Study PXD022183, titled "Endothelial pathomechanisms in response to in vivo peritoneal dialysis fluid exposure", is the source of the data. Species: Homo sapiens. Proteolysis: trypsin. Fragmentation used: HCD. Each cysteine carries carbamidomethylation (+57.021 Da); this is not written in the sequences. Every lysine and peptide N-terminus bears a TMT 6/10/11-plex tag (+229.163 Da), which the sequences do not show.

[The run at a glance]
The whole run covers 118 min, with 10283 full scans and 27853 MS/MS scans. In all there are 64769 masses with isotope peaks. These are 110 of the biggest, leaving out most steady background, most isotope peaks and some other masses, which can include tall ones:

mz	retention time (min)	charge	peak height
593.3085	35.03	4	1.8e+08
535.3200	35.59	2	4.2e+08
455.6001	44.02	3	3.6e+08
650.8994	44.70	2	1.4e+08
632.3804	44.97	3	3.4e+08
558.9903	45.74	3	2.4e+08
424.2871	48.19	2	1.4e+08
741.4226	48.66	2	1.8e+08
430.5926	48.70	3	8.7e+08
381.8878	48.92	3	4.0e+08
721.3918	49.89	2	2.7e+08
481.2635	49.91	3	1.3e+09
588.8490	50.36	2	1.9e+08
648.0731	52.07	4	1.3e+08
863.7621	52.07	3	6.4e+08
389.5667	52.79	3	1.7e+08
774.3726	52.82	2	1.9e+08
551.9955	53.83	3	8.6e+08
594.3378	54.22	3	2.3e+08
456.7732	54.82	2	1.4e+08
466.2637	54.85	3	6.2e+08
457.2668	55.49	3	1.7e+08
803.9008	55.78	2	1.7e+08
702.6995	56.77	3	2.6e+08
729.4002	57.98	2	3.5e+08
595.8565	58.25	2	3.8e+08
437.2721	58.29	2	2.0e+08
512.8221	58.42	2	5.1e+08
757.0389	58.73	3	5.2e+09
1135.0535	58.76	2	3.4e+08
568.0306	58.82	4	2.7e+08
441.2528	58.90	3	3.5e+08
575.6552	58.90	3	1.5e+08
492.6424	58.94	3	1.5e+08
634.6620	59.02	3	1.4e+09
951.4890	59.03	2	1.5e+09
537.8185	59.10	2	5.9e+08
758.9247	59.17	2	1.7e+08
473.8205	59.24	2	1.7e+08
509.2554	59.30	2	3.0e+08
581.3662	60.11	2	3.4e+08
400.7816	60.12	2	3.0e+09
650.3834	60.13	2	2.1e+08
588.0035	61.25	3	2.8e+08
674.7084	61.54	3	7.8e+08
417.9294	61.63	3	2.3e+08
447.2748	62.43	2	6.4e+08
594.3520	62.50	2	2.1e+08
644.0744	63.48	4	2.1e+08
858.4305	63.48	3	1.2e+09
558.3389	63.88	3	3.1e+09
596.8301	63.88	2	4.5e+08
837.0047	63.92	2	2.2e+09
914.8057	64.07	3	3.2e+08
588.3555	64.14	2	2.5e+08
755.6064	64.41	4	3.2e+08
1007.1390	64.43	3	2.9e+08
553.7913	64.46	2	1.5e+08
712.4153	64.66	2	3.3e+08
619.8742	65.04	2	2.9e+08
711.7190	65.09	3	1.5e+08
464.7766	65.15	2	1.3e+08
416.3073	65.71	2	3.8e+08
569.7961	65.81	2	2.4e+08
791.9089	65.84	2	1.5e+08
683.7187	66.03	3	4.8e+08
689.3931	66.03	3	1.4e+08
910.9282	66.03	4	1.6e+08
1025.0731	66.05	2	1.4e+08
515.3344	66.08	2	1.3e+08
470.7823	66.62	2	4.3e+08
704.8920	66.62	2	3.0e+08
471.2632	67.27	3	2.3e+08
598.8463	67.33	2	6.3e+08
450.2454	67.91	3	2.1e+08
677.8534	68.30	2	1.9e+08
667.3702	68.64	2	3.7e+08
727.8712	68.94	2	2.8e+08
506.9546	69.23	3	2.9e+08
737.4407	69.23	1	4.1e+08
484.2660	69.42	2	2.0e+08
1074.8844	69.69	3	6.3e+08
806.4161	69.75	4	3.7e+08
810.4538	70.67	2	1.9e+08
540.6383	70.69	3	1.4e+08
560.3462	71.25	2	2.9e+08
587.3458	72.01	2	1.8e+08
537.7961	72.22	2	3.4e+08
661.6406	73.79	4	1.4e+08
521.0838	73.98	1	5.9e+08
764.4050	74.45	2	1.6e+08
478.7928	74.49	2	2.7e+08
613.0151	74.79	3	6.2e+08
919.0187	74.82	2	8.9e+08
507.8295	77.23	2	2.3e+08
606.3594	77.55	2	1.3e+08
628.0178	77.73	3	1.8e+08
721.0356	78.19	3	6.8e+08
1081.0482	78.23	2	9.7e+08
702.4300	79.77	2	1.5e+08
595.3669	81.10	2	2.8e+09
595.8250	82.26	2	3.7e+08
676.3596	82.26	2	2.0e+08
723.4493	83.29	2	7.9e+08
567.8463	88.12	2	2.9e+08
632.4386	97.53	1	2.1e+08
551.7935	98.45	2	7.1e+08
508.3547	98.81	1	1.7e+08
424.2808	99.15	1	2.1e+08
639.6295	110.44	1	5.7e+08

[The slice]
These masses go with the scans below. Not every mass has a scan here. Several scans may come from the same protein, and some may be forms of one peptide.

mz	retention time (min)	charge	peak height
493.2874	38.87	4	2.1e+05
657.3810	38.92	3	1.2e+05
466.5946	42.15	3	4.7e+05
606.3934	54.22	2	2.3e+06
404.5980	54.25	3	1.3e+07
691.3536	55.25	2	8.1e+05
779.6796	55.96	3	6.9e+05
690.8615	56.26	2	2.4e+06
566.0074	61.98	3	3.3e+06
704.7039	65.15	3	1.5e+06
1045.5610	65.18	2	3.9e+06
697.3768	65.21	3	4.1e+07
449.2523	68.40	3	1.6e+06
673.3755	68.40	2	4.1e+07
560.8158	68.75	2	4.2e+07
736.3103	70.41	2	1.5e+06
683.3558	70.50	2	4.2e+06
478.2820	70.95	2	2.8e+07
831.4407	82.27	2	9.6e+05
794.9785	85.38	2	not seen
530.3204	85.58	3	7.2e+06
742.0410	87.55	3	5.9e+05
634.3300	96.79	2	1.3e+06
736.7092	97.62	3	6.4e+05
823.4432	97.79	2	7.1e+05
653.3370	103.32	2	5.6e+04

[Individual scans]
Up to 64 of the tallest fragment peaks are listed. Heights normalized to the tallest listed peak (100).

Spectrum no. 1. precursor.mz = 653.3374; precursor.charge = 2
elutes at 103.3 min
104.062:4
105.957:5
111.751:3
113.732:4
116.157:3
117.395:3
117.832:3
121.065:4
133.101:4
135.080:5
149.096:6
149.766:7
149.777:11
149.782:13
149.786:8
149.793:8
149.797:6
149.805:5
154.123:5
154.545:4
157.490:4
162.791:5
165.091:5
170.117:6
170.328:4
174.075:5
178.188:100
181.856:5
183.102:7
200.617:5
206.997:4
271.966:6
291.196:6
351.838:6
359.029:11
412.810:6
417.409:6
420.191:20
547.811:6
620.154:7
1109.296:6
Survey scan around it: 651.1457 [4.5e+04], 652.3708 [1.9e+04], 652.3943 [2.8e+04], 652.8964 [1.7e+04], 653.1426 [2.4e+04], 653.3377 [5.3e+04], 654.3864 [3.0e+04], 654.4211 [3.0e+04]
Marked peaks: no ion series assigned
Top candidate: unknown

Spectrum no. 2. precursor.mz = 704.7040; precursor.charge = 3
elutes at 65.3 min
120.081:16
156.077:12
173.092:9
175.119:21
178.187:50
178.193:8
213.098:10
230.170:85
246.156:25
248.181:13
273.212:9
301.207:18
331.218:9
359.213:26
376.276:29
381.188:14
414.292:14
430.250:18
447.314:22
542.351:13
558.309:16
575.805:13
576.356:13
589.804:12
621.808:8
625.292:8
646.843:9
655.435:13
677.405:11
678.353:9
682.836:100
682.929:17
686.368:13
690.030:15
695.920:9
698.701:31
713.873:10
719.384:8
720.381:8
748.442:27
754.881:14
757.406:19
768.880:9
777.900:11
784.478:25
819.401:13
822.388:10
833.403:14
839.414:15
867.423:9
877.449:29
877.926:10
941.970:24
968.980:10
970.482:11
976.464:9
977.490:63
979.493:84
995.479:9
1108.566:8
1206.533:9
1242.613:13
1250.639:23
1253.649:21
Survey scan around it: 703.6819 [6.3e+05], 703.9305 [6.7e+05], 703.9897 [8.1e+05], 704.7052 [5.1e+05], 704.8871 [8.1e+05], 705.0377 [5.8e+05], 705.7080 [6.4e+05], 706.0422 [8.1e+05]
Marked peaks: 376.276 = y1 +K, 447.314 = y2 +A, 576.356 = y3 +E, 677.405 = y4 +T, 748.442 = y5 +A, 1242.613 = y11, 621.808 = y11++, 678.353 = y12++ +L, 713.873 = y13++ +A, 777.900 = y14++ +Q, 877.449 = y16++ +AQ, 359.213 = b1 +E, 430.250 = b2 +A, 558.309 = b3 +Q, 686.368 = b4 +Q, 757.406 = b5 +A, 331.218 = a1, 698.701 = precursor-H2O+++, 230.170 = whole tag
Top candidate: EAQQALGSAAADATEAK + a sodium ion in place of a proton (+21.982 Da) (site open)
Match confidence: highly likely

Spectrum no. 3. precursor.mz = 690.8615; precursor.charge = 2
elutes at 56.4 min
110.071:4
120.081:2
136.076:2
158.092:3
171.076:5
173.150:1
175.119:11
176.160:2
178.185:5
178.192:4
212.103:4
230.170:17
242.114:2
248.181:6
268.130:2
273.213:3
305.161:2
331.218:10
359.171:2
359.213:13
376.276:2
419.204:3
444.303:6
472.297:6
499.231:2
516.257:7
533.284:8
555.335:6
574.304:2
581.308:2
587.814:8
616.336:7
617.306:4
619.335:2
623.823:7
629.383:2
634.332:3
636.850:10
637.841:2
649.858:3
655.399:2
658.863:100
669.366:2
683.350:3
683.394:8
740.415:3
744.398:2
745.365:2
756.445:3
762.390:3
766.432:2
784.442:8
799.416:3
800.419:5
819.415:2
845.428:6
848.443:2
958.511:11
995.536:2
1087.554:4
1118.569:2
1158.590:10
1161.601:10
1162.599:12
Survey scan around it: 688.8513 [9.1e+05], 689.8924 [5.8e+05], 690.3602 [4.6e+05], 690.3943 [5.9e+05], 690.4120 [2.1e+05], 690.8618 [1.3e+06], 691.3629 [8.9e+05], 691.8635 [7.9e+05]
Marked peaks: 175.119 = y1 +R, 533.284 = y4 +PNF, 634.332 = y5 +T, 762.390 = y6 +Q, 359.213 = b1 +E, 472.297 = b2 +L, 619.335 = b3 +M[Oxidation], 848.443 = b5 +QT, 158.092 = y1-NH3, 305.161 = y2-NH3, 419.204 = y3-NH3, 516.257 = y4-NH3, 617.306 = y5-NH3, 745.365 = y6-NH3, 845.428 = y7-CH4SO, 958.511 = y8-CH4SO, 555.335 = b3-CH4SO, 683.394 = b4-CH4SO, 784.442 = b5-CH4SO, 995.536 = b7-CH4SO, 331.218 = a1, 444.303 = a2, 658.863 = precursor-CH4SO++, 359.171 = internal PNF, 120.081 = immonium F, 230.170 = whole tag
Top candidate: ELM[Oxidation]QTPNFR
Match confidence: almost certain

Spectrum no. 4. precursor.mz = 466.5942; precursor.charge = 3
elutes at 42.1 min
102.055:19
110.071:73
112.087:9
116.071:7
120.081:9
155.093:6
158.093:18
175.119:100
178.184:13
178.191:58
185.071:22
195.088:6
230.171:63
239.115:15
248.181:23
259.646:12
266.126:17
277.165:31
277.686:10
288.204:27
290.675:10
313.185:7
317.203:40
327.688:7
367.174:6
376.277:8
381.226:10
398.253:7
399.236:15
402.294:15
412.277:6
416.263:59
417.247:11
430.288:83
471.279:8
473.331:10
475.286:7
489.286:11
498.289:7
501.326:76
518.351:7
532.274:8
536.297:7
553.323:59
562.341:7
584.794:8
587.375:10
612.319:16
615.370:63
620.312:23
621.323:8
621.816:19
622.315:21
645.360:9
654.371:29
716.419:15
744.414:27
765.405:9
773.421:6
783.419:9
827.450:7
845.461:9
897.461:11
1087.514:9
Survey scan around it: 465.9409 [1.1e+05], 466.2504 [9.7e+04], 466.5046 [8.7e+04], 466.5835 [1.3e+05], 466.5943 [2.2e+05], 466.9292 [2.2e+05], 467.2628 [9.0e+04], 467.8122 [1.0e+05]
Marked peaks: 175.119 = y1 +R, 288.204 = y2 +L, 416.263 = y3 +Q, 553.323 = y4 +H, 277.165 = y4++, 654.371 = y5 +T, 327.688 = y5++, 783.419 = y6 +E, 897.461 = y7 +N, 317.203 = b1 +S, 430.288 = b2 +L, 501.326 = b3 +A, 615.370 = b4 +N, 744.414 = b5 +E, 845.461 = b6 +T, 158.093 = y1-NH3, 398.253 = y3-H2O, 399.236 = y3-NH3, 536.297 = y4-NH3, 765.405 = y6-H2O, 412.277 = b2-H2O, 827.450 = b6-H2O, 402.294 = a2, 473.331 = a3, 587.375 = a4, 716.419 = a5, 239.115 = internal TH, 266.126 = internal HQ, 367.174 = internal THQ, 102.055 = immonium E, 110.071 = immonium H, 112.087 = immonium R-NH3, 230.171 = whole tag
Top candidate: SLANETHQLR
Match confidence: almost certain

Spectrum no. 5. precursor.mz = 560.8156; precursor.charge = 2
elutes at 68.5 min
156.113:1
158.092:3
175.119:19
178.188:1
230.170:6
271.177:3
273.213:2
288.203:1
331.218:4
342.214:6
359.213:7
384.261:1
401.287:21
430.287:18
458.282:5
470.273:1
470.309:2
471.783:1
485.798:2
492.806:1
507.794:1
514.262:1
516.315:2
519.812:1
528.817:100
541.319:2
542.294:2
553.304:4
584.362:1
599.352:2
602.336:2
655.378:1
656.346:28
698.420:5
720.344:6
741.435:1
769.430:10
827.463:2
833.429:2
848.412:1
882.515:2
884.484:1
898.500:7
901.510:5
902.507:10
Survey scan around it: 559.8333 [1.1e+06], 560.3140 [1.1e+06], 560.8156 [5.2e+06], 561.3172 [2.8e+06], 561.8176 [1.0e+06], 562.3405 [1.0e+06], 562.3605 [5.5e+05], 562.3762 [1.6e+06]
Marked peaks: 175.119 = y1 +R, 288.203 = y2 +L, 401.287 = y3 +L, 516.315 = y4 +D, 359.213 = b1 +E, 458.282 = b2 +V, 720.344 = b4 +M[Oxidation]D, 833.429 = b5 +L, 158.092 = y1-NH3, 271.177 = y2-NH3, 384.261 = y3-NH3, 599.352 = y5-CH4SO, 698.420 = y6-CH4SO, 541.319 = b3-CH4SO, 656.346 = b4-CH4SO, 769.430 = b5-CH4SO, 882.515 = b6-CH4SO, 331.218 = a1, 430.287 = a2, 528.817 = precursor-CH4SO++, 230.170 = whole tag
Top candidate: EVM[Oxidation]DLLR
Match confidence: almost certain

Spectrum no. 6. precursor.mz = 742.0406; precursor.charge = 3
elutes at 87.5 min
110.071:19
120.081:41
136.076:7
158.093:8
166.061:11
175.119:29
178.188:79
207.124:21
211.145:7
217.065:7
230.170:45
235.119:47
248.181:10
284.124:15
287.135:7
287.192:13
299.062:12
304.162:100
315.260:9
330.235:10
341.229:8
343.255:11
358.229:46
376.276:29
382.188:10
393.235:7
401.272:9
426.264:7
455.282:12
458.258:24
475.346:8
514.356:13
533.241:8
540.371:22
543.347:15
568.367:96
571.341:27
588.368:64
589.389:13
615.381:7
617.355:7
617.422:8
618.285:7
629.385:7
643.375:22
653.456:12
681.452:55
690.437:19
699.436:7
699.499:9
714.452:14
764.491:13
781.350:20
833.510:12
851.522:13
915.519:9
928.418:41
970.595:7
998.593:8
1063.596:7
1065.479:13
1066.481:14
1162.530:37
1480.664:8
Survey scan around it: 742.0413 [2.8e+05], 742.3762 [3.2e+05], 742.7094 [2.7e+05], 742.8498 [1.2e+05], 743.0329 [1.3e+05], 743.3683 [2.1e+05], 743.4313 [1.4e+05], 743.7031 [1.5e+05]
Marked peaks: 175.119 = y1 +R, 304.162 = y2 +E, 618.285 = y5 +QAD, 781.350 = y6 +Y, 928.418 = y7 +F, 1065.479 = y8 +H, 533.241 = y8++, 1162.530 = y9 +P, 287.192 = b1 +G, 358.229 = b2 +A, 455.282 = b3 +P, 568.367 = b4 +I, 681.452 = b5 +I, 915.519 = b7 +M[Oxidation]S, 158.093 = y1-NH3, 287.135 = y2-NH3, 764.491 = b6-CH4SO, 851.522 = b7-CH4SO, 998.593 = b8-CH4SO, 330.235 = a2, 540.371 = a4, 653.456 = a5, 207.124 = internal PH-CO, 211.145 = internal PI, 235.119 = internal PH, 382.188 = internal FPH, 110.071 = immonium H, 120.081 = immonium F, 136.076 = immonium Y, 230.170 = whole tag, 1066.481 = y8 13C
Top candidate: GAPIIM[Oxidation]SFPHFYQADER
Match confidence: almost certain

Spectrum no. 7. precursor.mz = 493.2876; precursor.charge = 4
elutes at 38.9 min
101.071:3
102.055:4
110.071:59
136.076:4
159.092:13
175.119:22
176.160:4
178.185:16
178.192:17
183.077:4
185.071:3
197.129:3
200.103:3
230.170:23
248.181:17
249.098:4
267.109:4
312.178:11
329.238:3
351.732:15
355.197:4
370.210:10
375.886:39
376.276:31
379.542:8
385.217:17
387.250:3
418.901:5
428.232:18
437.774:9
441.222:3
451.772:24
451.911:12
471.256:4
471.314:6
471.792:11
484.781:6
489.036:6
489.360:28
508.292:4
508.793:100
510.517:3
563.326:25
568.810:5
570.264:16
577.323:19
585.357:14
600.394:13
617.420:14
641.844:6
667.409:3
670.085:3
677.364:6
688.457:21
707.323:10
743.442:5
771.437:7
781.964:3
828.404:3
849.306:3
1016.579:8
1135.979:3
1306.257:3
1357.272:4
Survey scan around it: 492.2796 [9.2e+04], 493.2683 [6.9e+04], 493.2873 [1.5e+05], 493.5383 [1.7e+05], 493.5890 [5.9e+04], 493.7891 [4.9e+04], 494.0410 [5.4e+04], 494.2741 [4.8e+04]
Marked peaks: 376.276 = y1 +K, 489.360 = y2 +L, 617.420 = y3 +Q, 688.457 = y4 +A, 351.732 = b2++ +KD, 387.250 = b3++ +A, 451.772 = b4++ +E, 1016.579 = b5 +N, 508.793 = b5++, 577.323 = b6++ +H, 385.217 = b6+++, 641.844 = b7++ +E, 428.232 = b7+++, 677.364 = b8++ +A, 451.911 = b8+++, 600.394 = y3-NH3, 568.810 = b6-NH3++, 489.036 = precursor-NH3++++, 200.103 = internal AQ, 249.098 = internal HE-H2O, 267.109 = internal HE, 101.071 = immonium Q, 102.055 = immonium E, 110.071 = immonium H, 230.170 = whole tag
Top candidate: KDAENHEAQLK
Match confidence: almost certain

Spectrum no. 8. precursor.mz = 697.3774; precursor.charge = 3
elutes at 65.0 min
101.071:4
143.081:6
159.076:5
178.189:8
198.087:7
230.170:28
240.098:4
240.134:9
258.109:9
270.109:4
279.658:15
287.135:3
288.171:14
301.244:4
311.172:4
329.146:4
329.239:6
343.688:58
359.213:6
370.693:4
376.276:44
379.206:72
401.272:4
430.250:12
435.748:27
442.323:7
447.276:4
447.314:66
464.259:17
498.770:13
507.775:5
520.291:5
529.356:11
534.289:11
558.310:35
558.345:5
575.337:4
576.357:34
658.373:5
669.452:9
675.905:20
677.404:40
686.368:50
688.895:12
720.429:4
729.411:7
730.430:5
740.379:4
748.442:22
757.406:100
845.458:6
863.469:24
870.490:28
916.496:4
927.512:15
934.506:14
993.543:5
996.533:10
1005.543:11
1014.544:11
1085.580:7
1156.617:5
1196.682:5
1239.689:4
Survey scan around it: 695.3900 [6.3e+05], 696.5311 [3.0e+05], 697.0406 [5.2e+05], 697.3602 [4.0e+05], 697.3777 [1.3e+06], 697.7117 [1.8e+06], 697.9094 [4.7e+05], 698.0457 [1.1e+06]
Relative to scan 2, the neutral mass is about 21.98 Da lighter. Recurring here: scan 2's b3, b4, b5, y1, y2, y3, y4 and y5.
Marked peaks: 376.276 = y1 +K, 447.314 = y2 +A, 576.357 = y3 +E, 677.404 = y4 +T, 748.442 = y5 +A, 863.469 = y6 +D, 934.506 = y7 +A, 1005.543 = y8 +A, 359.213 = b1 +E, 430.250 = b2 +A, 558.310 = b3 +Q, 686.368 = b4 +Q, 757.406 = b5 +A, 870.490 = b6 +L, 927.512 = b7 +G, 1014.544 = b8 +S, 1085.580 = b9 +A, 1156.617 = b10 +A, 558.345 = y3-H2O, 730.430 = y5-H2O, 845.458 = y6-H2O, 916.496 = y7-H2O, 740.379 = b5-NH3, 996.533 = b8-H2O, 658.373 = a4, 729.411 = a5, 143.081 = internal AA, 159.076 = internal SA, 258.109 = internal AAD, 287.135 = internal GSAA, 329.146 = internal AAAD, 101.071 = immonium Q, 230.170 = whole tag
Top candidate: EAQQALGSAAADATEAK
Match confidence: almost certain

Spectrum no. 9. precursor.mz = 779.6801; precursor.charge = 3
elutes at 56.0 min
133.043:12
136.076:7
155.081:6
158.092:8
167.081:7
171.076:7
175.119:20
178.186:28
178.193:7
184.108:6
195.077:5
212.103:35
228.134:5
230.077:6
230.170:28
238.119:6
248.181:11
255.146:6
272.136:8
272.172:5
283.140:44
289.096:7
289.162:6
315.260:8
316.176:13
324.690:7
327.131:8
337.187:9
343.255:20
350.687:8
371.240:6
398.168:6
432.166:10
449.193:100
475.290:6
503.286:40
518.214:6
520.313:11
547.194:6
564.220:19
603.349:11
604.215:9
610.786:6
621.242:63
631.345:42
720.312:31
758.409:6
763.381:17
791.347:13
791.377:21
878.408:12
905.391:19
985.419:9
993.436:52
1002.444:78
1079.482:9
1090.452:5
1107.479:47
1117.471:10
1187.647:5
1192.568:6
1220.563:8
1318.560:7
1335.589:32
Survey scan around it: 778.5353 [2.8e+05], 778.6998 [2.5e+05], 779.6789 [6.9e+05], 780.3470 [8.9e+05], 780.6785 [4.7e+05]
Marked peaks: 175.119 = y1 +R, 289.162 = y2 +N, 449.193 = y3 +C, 564.220 = y4 +N[Deamidated], 621.242 = y5 +G, 720.312 = y6 +V, 791.347 = y7 +A, 905.391 = y8 +N, 1002.444 = y9 +P, 1117.471 = y10 +D, 343.255 = b1 +L, 503.286 = b2 +C, 631.345 = b3 +Q, 791.377 = b4 +C, 878.408 = b5 +S, 993.436 = b6 +D, 1107.479 = b7 +N, 1220.563 = b8 +I, 1335.589 = b9 +D, 158.092 = y1-NH3, 272.136 = y2-NH3, 432.166 = y3-NH3, 547.194 = y4-NH3, 604.215 = y5-NH3, 985.419 = y9-NH3, 1090.452 = b7-NH3, 1318.560 = b9-NH3, 315.260 = a1, 475.290 = a2, 603.349 = a3, 763.381 = a4, 1079.482 = a7, 1192.568 = a8, 184.108 = internal PN-CO, 212.103 = internal PN, 228.134 = internal NI, 230.077 = internal DN, 283.140 = internal PNA, 289.096 = internal CQ, 327.131 = internal DPN, 398.168 = internal DPNA, 133.043 = immonium C(cam), 230.170 = whole tag
Top candidate: LCQCSDNIDPNAVGN[Deamidated]CNR
Match confidence: almost certain

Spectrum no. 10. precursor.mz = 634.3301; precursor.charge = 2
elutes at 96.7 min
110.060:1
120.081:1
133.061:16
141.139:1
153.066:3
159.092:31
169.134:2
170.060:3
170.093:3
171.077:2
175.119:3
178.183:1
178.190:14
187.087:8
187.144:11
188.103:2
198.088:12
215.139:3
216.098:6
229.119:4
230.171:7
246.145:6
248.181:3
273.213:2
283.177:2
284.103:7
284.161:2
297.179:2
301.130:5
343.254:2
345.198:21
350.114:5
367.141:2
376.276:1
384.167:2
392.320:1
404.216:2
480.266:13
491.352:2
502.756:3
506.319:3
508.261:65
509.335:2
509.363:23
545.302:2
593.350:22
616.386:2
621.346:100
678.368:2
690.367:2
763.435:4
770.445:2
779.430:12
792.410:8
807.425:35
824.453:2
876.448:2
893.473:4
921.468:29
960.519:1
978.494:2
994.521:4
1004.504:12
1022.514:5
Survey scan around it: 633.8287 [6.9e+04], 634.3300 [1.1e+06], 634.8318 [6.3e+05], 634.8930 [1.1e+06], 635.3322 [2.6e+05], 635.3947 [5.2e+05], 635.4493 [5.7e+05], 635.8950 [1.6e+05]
Marked peaks: 133.061 = y1 +N, 246.145 = y2 +L, 345.198 = b1 +D, 508.261 = b2 +Y, 621.346 = b3 +I, 807.425 = b4 +W, 921.468 = b5 +N, 1022.514 = b6 +T, 229.119 = y2-NH3, 1004.504 = b6-H2O, 480.266 = a2, 593.350 = a3, 779.430 = a4, 893.473 = a5, 994.521 = a6, 187.144 = internal TL-CO, 188.103 = internal NT-CO, 198.088 = internal NT-H2O, 215.139 = internal TL, 216.098 = internal NT, 301.130 = internal WN, 159.092 = immonium W, 230.171 = whole tag
Top candidate: DYIWNTLN
Match confidence: almost certain

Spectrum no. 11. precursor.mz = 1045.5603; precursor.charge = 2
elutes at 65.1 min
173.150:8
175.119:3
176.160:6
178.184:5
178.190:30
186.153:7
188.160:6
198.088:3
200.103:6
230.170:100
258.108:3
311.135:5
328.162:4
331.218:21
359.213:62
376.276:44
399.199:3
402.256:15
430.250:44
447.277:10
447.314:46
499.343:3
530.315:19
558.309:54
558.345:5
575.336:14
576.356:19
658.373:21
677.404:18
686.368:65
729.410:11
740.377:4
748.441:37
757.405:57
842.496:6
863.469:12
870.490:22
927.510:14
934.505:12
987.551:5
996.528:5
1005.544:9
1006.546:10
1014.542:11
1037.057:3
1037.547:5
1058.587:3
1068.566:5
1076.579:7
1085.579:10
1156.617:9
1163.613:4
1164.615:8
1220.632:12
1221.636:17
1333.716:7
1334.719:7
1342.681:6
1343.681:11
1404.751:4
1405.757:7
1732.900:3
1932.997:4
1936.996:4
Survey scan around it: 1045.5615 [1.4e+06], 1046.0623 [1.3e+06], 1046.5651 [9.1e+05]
Same neutral mass as scan 8, at another charge and at about the same time. The peaks in common include that scan's y1, y2, y3, y4, y5, y6, y7 and y8.
Marked peaks: 376.276 = y1 +K, 447.314 = y2 +A, 576.356 = y3 +E, 677.404 = y4 +T, 748.441 = y5 +A, 863.469 = y6 +D, 934.505 = y7 +A, 1005.544 = y8 +A, 1076.579 = y9 +A, 1163.613 = y10 +S, 1220.632 = y11 +G, 1333.716 = y12 +L, 1404.751 = y13 +A, 359.213 = b1 +E, 430.250 = b2 +A, 558.309 = b3 +Q, 686.368 = b4 +Q, 757.405 = b5 +A, 870.490 = b6 +L, 927.510 = b7 +G, 1014.542 = b8 +S, 1085.579 = b9 +A, 1156.617 = b10 +A, 1342.681 = b12 +AD, 558.345 = y3-H2O, 740.377 = b5-NH3, 996.528 = b8-H2O, 331.218 = a1, 402.256 = a2, 530.315 = a3, 658.373 = a4, 729.410 = a5, 842.496 = a6, 1037.057 = precursor-NH3++, 200.103 = internal AQ, 258.108 = internal AAD, 328.162 = internal AQQ, 399.199 = internal AQQA, 230.170 = whole tag, 1006.546 = y8 13C, 1221.636 = y11 13C, 1334.719 = y12 13C
Top candidate: EAQQALGSAAADATEAK
Match confidence: almost certain

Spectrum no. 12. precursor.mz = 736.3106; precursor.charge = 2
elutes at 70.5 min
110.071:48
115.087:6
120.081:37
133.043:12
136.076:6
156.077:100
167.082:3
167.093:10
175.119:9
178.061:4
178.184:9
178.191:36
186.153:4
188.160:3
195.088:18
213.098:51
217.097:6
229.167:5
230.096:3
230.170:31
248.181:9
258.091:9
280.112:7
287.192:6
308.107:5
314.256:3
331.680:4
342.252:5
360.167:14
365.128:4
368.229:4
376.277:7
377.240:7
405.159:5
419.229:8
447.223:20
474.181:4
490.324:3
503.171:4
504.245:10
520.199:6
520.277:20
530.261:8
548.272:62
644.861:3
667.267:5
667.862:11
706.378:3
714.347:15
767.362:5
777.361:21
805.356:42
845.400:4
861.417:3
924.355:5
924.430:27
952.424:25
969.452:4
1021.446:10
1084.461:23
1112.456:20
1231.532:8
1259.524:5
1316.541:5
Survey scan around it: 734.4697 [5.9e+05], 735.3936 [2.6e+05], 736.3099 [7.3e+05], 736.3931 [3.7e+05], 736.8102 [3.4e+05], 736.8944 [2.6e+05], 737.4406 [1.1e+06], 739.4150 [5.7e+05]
Marked peaks: 156.077 = y1 +H, 213.098 = y2 +G, 360.167 = y3 +F, 520.199 = y4 +C, 667.267 = y5 +F, 924.355 = y7 +PC, 287.192 = b1 +G, 447.223 = b2 +C, 548.272 = b3 +T, 805.356 = b5 +PC, 952.424 = b6 +F, 1112.456 = b7 +C, 1259.524 = b8 +F, 1316.541 = b9 +G, 195.088 = y2-H2O, 530.261 = b3-H2O, 419.229 = a2, 520.277 = a3, 777.361 = a5, 924.430 = a6, 1084.461 = a7, 1231.532 = a8, 230.096 = internal PC-CO, 258.091 = internal PC, 280.112 = internal CF-CO, 308.107 = internal CF, 365.128 = internal CFG, 405.159 = internal PCF, 110.071 = immonium H, 120.081 = immonium F, 133.043 = immonium C(cam), 230.170 = whole tag
Top candidate: GCTPCFCFGH
Match confidence: almost certain

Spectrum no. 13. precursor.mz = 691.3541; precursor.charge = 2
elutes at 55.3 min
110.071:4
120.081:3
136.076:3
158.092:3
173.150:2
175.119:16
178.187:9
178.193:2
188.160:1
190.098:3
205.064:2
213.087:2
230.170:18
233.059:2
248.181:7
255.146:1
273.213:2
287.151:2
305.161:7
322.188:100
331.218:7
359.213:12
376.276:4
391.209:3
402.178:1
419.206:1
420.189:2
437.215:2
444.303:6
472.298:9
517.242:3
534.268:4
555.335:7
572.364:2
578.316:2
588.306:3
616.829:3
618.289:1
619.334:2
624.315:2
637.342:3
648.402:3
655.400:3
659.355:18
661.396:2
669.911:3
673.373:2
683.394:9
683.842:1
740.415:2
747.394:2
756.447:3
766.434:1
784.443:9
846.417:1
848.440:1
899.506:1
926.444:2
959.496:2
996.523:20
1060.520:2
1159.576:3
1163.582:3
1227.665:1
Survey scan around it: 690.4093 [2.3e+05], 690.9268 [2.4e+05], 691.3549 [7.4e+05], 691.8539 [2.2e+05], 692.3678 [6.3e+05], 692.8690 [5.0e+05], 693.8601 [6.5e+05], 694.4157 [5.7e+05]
Relative to scan 3, the neutral mass is about 0.99 Da heavier. Recurring here: scan 3's b1, b2, b3, b5 and y1. Shifted by that mass: scan 3's y4 to 534.268.
Marked peaks: 175.119 = y1 +R, 322.188 = y2 +F, 437.215 = y3 +N[Deamidated], 534.268 = y4 +P, 359.213 = b1 +E, 472.298 = b2 +L, 619.334 = b3 +M[Oxidation], 747.394 = b4 +Q, 848.440 = b5 +T, 1060.520 = b7 +PN[Deamidated], 158.092 = y1-NH3, 305.161 = y2-NH3, 419.206 = y3-H2O, 420.189 = y3-NH3, 517.242 = y4-NH3, 618.289 = y5-NH3, 846.417 = y7-CH4SO, 959.496 = y8-CH4SO, 555.335 = b3-CH4SO, 683.394 = b4-CH4SO, 784.443 = b5-CH4SO, 996.523 = b7-CH4SO, 331.218 = a1, 444.303 = a2, 659.355 = precursor-CH4SO++, 213.087 = internal PN[Deamidated], 120.081 = immonium F, 230.170 = whole tag
Top candidate: ELM[Oxidation]QTPN[Deamidated]FR
Match confidence: almost certain

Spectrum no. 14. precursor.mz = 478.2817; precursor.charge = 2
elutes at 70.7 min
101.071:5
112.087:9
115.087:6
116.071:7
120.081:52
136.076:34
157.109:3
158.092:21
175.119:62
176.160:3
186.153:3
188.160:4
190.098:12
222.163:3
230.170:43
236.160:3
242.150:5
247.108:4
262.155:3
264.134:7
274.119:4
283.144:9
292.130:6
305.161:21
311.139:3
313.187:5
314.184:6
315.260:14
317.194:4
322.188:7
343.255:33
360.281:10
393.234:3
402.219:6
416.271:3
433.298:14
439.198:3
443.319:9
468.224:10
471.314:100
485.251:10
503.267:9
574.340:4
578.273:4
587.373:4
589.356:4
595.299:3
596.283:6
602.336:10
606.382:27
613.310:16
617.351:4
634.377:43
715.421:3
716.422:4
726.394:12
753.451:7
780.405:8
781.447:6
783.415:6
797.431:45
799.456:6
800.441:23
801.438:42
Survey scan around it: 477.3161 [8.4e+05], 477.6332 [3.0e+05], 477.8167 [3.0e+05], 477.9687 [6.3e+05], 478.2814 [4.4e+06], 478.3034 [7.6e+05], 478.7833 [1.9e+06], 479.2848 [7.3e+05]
Marked peaks: no ion series assigned
Top candidate: unidentified

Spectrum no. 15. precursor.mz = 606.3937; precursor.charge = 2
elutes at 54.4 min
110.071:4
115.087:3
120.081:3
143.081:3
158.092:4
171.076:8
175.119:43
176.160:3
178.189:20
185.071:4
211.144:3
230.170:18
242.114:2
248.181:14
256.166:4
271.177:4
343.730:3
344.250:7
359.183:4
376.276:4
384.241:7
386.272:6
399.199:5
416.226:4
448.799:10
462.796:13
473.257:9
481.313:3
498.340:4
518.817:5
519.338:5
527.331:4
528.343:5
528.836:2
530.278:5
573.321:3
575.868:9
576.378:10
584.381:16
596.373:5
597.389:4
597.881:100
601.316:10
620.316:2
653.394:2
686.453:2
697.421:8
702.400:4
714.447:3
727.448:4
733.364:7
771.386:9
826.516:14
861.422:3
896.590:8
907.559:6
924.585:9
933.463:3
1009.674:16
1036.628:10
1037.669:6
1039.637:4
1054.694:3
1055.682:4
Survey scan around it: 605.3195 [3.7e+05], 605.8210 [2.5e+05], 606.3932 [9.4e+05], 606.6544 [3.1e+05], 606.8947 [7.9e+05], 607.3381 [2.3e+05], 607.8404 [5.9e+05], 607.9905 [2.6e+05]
Marked peaks: 175.119 = y1 +R, 498.340 = y4 +PLL, 727.448 = y6 +QT, 826.516 = y7 +V, 386.272 = b1 +R, 714.447 = b4 +VQT, 924.585 = b6 +PL, 462.796 = b6++, 1037.669 = b7 +L, 519.338 = b7++, 158.092 = y1-NH3, 271.177 = y2-NH3, 481.313 = y4-NH3, 596.373 = b3-NH3, 697.421 = b4-NH3, 907.559 = b6-NH3, 686.453 = a4, 896.590 = a6, 1009.674 = a7, 597.389 = precursor-H2O++, 597.881 = precursor-NH3++, 211.144 = internal PL, 230.170 = whole tag
Top candidate: RVQTPLLR
Match confidence: highly likely

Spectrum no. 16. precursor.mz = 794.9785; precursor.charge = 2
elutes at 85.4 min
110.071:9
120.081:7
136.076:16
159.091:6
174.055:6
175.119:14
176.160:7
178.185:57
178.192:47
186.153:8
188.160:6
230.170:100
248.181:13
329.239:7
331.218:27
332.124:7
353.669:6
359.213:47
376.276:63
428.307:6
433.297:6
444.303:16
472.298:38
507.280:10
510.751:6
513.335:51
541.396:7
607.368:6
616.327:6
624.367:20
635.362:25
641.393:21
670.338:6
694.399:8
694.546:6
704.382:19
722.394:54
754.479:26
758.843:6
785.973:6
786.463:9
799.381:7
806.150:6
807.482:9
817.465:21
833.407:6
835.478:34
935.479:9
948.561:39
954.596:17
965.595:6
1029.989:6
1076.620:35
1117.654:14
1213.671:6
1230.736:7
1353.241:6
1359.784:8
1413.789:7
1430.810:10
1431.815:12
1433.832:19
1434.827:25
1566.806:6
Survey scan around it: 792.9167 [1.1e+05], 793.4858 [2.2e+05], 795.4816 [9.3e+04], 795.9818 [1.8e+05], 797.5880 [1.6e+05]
Marked peaks: 376.276 = y1 +K, 513.335 = y2 +H, 641.393 = y3 +Q, 754.479 = y4 +L, 954.596 = y6 +SI, 1117.654 = y7 +Y, 1230.736 = y8 +L, 359.213 = b1 +E, 472.298 = b2 +L, 635.362 = b3 +Y, 722.394 = b4 +S, 835.478 = b5 +I, 948.561 = b6 +L, 1076.620 = b7 +Q, 1213.671 = b8 +H, 624.367 = y3-NH3, 704.382 = b4-H2O, 817.465 = b5-H2O, 331.218 = a1, 444.303 = a2, 607.368 = a3, 694.399 = a4, 807.482 = a5, 785.973 = precursor-H2O++, 786.463 = precursor-NH3++, 110.071 = immonium H, 136.076 = immonium Y, 230.170 = whole tag
Top candidate: ELYSILQHK
Match confidence: almost certain

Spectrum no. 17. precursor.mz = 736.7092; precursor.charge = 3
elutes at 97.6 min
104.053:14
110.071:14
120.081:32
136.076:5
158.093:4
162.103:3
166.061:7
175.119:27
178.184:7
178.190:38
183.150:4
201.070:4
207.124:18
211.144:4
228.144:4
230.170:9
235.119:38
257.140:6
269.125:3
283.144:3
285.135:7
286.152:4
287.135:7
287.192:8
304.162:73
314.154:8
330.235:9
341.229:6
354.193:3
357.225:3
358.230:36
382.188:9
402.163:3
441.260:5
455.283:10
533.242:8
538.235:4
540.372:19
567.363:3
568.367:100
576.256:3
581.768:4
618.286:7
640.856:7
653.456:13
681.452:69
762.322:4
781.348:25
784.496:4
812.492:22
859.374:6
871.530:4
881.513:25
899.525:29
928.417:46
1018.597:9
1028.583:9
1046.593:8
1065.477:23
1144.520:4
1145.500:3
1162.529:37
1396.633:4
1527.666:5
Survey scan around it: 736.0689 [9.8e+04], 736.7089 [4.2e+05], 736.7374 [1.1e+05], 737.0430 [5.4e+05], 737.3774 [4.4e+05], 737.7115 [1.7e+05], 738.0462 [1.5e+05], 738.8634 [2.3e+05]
Compared with scan 6, this peptide measures about 15.99 Da lighter. Recurring here: scan 6's y1, y2, y5, y6, y7, y8, y8++ and y9. Shifted by that mass: scan 6's b7 to 899.525.
Marked peaks: 175.119 = y1 +R, 304.162 = y2 +E, 618.286 = y5 +QAD, 781.348 = y6 +Y, 928.417 = y7 +F, 1065.477 = y8 +H, 533.242 = y8++, 1162.529 = y9 +P, 581.768 = y9++, 1396.633 = y11 +SF, 1527.666 = y12 +M, 287.192 = b1 +G, 358.230 = b2 +A, 455.283 = b3 +P, 568.367 = b4 +I, 681.452 = b5 +I, 812.492 = b6 +M, 899.525 = b7 +S, 1046.593 = b8 +F, 640.856 = b10++ +PH, 158.093 = y1-NH3, 286.152 = y2-H2O, 287.135 = y2-NH3, 402.163 = y3-NH3, 1144.520 = y9-H2O, 1145.500 = y9-NH3, 881.513 = b7-H2O, 1028.583 = b8-H2O, 330.235 = a2, 540.372 = a4, 653.456 = a5, 784.496 = a6, 871.530 = a7, 1018.597 = a8, 183.150 = internal PI-CO, 207.124 = internal PH-CO, 211.144 = internal PI, 235.119 = internal PH, 257.140 = internal HF-CO, 285.135 = internal HF, 382.188 = internal FPH, 576.256 = internal HFYQ, 104.053 = immonium M, 110.071 = immonium H, 120.081 = immonium F, 136.076 = immonium Y, 230.170 = whole tag
Top candidate: GAPIIMSFPHFYQADER
Match confidence: almost certain

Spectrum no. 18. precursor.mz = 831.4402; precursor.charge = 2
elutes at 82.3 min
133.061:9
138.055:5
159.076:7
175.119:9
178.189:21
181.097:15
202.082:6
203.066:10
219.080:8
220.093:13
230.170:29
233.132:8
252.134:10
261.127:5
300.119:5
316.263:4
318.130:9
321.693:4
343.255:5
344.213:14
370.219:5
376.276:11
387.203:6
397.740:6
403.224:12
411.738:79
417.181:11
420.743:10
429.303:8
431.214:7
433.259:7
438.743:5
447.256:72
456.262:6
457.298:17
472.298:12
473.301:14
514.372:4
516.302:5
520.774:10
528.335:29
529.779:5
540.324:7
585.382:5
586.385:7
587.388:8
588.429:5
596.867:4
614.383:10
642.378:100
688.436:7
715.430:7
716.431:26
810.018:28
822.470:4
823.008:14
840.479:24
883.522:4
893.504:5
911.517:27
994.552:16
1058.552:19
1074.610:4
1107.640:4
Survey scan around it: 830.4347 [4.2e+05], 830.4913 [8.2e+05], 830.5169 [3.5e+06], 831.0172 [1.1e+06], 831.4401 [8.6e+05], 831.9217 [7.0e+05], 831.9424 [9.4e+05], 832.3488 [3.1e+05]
Marked peaks: 133.061 = y1 +N, 220.093 = y2 +S, 344.213 = b1 +N, 457.298 = b2 +I, 528.335 = b3 +A, 642.378 = b4 +N, 840.479 = b6 +PT, 911.517 = b7 +A, 1058.552 = b8 +M[Oxidation], 202.082 = y2-H2O, 203.066 = y2-NH3, 822.470 = b6-H2O, 893.504 = b7-H2O, 994.552 = b8-CH4SO, 1107.640 = b9-CH4SO, 429.303 = a2, 614.383 = a4, 883.522 = a7, 417.181 = internal PTAM[Oxidation], 230.170 = whole tag
Top candidate: NIANPTAM[Oxidation]LLSASN
Match confidence: almost certain

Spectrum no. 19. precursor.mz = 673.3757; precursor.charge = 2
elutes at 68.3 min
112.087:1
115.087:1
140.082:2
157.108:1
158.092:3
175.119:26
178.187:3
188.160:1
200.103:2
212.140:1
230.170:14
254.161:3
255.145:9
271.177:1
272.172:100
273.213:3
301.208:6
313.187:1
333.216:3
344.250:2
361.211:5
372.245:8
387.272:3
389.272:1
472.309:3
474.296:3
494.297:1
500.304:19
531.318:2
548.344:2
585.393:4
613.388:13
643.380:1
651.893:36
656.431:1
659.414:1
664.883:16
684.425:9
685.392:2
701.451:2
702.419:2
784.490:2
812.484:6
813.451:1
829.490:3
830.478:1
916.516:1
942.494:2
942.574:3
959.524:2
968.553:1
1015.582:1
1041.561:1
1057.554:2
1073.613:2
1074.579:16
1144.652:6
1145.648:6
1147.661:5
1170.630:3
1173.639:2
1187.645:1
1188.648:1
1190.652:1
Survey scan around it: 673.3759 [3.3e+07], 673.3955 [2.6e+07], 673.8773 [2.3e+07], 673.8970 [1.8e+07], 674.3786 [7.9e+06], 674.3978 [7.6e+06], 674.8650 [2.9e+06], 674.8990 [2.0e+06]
Marked peaks: 175.119 = y1 +R, 272.172 = y2 +P, 301.208 = b1 +A, 372.245 = b2 +A, 500.304 = b3 +Q, 613.388 = b4 +L, 684.425 = b5 +A, 812.484 = b6 +Q, 1074.579 = b8 +FD, 157.108 = y1-H2O, 158.092 = y1-NH3, 254.161 = y2-H2O, 255.145 = y2-NH3, 1057.554 = b8-NH3, 273.213 = a1, 344.250 = a2, 472.309 = a3, 585.393 = a4, 656.431 = a5, 784.490 = a6, 200.103 = internal AQ, 313.187 = internal AQL, 112.087 = immonium R-NH3, 230.170 = whole tag
Top candidate: AAQLAQFDPR
Match confidence: almost certain

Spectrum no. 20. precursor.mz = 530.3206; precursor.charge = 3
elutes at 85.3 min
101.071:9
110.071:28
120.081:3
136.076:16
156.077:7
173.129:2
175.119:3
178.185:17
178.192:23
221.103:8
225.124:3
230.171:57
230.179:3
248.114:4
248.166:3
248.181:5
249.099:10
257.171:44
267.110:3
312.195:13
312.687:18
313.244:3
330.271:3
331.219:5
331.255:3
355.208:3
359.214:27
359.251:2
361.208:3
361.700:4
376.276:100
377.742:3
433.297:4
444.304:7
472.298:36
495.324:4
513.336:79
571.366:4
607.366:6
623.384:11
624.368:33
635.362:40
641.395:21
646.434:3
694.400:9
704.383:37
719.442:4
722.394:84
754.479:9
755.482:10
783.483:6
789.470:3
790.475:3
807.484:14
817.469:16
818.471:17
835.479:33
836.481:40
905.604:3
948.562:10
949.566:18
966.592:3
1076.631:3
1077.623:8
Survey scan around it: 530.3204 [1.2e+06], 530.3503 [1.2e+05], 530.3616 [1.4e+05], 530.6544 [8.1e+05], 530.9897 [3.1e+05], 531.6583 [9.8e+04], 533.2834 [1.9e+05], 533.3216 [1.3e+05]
Same neutral mass as scan 16, in a different charge state and at about the same time. Shared peaks include scan 16's b4, b5, b6, b7, y1, y2, y3 and y4.
Marked peaks: 376.276 = y1 +K, 513.336 = y2 +H, 257.171 = y2++, 641.395 = y3 +Q, 754.479 = y4 +L, 377.742 = y4++, 359.214 = b1 +E, 472.298 = b2 +L, 635.362 = b3 +Y, 722.394 = b4 +S, 835.479 = b5 +I, 948.562 = b6 +L, 1076.631 = b7 +Q, 359.251 = y1-NH3, 495.324 = y2-H2O, 623.384 = y3-H2O, 624.368 = y3-NH3, 312.687 = y3-NH3++, 704.383 = b4-H2O, 817.469 = b5-H2O, 331.219 = a1, 444.304 = a2, 607.366 = a3, 694.400 = a4, 807.484 = a5, 101.071 = immonium Q, 110.071 = immonium H, 136.076 = immonium Y, 230.171 = whole tag
Top candidate: ELYSILQHK
Match confidence: almost certain

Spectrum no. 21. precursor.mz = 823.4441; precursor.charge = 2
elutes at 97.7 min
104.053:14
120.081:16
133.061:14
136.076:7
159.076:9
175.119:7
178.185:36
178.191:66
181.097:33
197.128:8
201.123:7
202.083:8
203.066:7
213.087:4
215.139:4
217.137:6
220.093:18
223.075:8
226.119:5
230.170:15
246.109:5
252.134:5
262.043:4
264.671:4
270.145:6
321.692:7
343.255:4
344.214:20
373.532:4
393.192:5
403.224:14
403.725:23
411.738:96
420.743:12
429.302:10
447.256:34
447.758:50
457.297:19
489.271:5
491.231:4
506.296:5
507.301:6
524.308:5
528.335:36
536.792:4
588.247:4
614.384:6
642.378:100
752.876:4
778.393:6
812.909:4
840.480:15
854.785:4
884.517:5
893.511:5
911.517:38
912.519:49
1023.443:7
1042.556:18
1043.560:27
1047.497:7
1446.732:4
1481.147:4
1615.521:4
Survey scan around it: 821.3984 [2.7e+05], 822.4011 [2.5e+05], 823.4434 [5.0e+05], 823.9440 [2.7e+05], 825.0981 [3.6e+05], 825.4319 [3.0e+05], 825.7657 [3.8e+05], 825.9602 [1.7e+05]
Compared with scan 18, this peptide measures about 15.99 Da lighter. Recurring here: scan 18's b1, b2, b3, b4, b6, b7, y1 and y2. Shifted by that mass: scan 18's b8 to 1042.556.
Marked peaks: 133.061 = y1 +N, 220.093 = y2 +S, 344.214 = b1 +N, 457.297 = b2 +I, 528.335 = b3 +A, 642.378 = b4 +N, 840.480 = b6 +PT, 911.517 = b7 +A, 1042.556 = b8 +M, 202.083 = y2-H2O, 203.066 = y2-NH3, 893.511 = b7-H2O, 429.302 = a2, 614.384 = a4, 246.109 = internal SAS, 252.134 = internal PTA-H2O, 270.145 = internal PTA, 104.053 = immonium M, 230.170 = whole tag
Top candidate: NIANPTAMLLSASN
Match confidence: almost certain

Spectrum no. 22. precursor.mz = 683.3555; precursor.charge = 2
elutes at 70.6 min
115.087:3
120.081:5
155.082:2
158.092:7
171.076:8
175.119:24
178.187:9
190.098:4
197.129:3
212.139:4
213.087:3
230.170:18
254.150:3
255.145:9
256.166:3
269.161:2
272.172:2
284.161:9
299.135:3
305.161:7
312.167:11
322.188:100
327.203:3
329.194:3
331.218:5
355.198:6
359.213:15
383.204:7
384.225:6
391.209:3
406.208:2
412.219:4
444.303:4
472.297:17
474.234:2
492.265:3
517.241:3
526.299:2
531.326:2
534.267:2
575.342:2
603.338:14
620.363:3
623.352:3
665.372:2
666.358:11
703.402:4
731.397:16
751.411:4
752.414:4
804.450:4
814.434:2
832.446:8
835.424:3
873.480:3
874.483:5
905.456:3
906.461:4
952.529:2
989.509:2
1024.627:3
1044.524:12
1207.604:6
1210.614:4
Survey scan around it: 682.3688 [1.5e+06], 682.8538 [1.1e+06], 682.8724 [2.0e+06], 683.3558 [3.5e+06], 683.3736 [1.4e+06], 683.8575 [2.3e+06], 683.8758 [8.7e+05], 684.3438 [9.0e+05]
Against scan 13, the neutral mass is about 16.00 Da lighter. Recurring here: scan 13's b1, b2, y1, y2 and y4. Shifted by that mass: scan 13's b3 to 603.338, b4 to 731.397, b5 to 832.446, b7 to 1044.524.
Marked peaks: 175.119 = y1 +R, 322.188 = y2 +F, 534.267 = y4 +PN[Deamidated], 359.213 = b1 +E, 472.297 = b2 +L, 603.338 = b3 +M, 731.397 = b4 +Q, 832.446 = b5 +T, 1044.524 = b7 +PN[Deamidated], 158.092 = y1-NH3, 305.161 = y2-NH3, 517.241 = y4-NH3, 814.434 = b5-H2O, 331.218 = a1, 444.303 = a2, 575.342 = a3, 703.402 = a4, 804.450 = a5, 213.087 = internal PN[Deamidated], 120.081 = immonium F, 230.170 = whole tag
Top candidate: ELMQTPN[Deamidated]FR
Match confidence: almost certain

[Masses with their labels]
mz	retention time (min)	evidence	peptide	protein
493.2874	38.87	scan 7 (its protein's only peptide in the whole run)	KDAENHEAQLK	NUDC (rests on one peptide)
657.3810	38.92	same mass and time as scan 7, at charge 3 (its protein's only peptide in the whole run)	KDAENHEAQLK	NUDC (rests on one peptide)
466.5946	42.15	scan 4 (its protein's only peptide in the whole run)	SLANETHQLR	TNIP2 (rests on one peptide)
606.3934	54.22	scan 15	RVQTPLLR	SEPTIN9
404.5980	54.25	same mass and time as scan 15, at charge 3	RVQTPLLR	SEPTIN9
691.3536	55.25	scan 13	ELM[Oxidation]QTPN[Deamidated]FR	GPD1
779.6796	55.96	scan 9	LCQCSDNIDPNAVGN[Deamidated]CNR	LAMC1
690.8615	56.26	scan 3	ELM[Oxidation]QTPNFR	GPD1
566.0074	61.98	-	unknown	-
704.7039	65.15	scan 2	EAQQALGSAAADATEAK, carrying a sodium ion in place of a proton (+21.982 Da) at an undetermined site	LAMC1
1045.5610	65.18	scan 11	EAQQALGSAAADATEAK	LAMC1
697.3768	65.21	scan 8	EAQQALGSAAADATEAK	LAMC1
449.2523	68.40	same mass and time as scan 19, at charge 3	AAQLAQFDPR	GPD1
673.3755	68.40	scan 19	AAQLAQFDPR	GPD1
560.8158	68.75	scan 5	EVM[Oxidation]DLLR	LAMC1
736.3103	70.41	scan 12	GCTPCFCFGH	LAMC1
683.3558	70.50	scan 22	ELMQTPN[Deamidated]FR	GPD1
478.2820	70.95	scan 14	unknown	-
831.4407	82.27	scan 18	NIANPTAM[Oxidation]LLSASN	IDH3B
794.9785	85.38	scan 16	ELYSILQHK	GPD1
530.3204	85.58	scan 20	ELYSILQHK	GPD1
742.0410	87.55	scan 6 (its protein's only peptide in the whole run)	GAPIIM[Oxidation]SFPHFYQADER	SCARB2 (rests on one peptide)
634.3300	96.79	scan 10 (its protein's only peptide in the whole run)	DYIWNTLN	CS (rests on one peptide)
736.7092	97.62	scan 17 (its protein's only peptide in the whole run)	GAPIIMSFPHFYQADER	SCARB2 (rests on one peptide)
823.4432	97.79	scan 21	NIANPTAMLLSASN	IDH3B
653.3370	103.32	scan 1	unknown	-

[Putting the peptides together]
- Scans 2, 5, 8, 9, 11 and 12: 4 peptides of Laminin subunit gamma-1 (LAMC1, P11047). These scans cover residues 491-500, 827-844, 1081-1087 and 1407-1423 of its 1609 residues.
- Scans 3, 13, 16, 19, 20 and 22: 3 peptides of Glycerol-3-phosphate dehydrogenase [NAD(+)], cytoplasmic (GPD1, P21695). These scans cover residues 26-35, 179-187 and 305-313 of its 349 residues.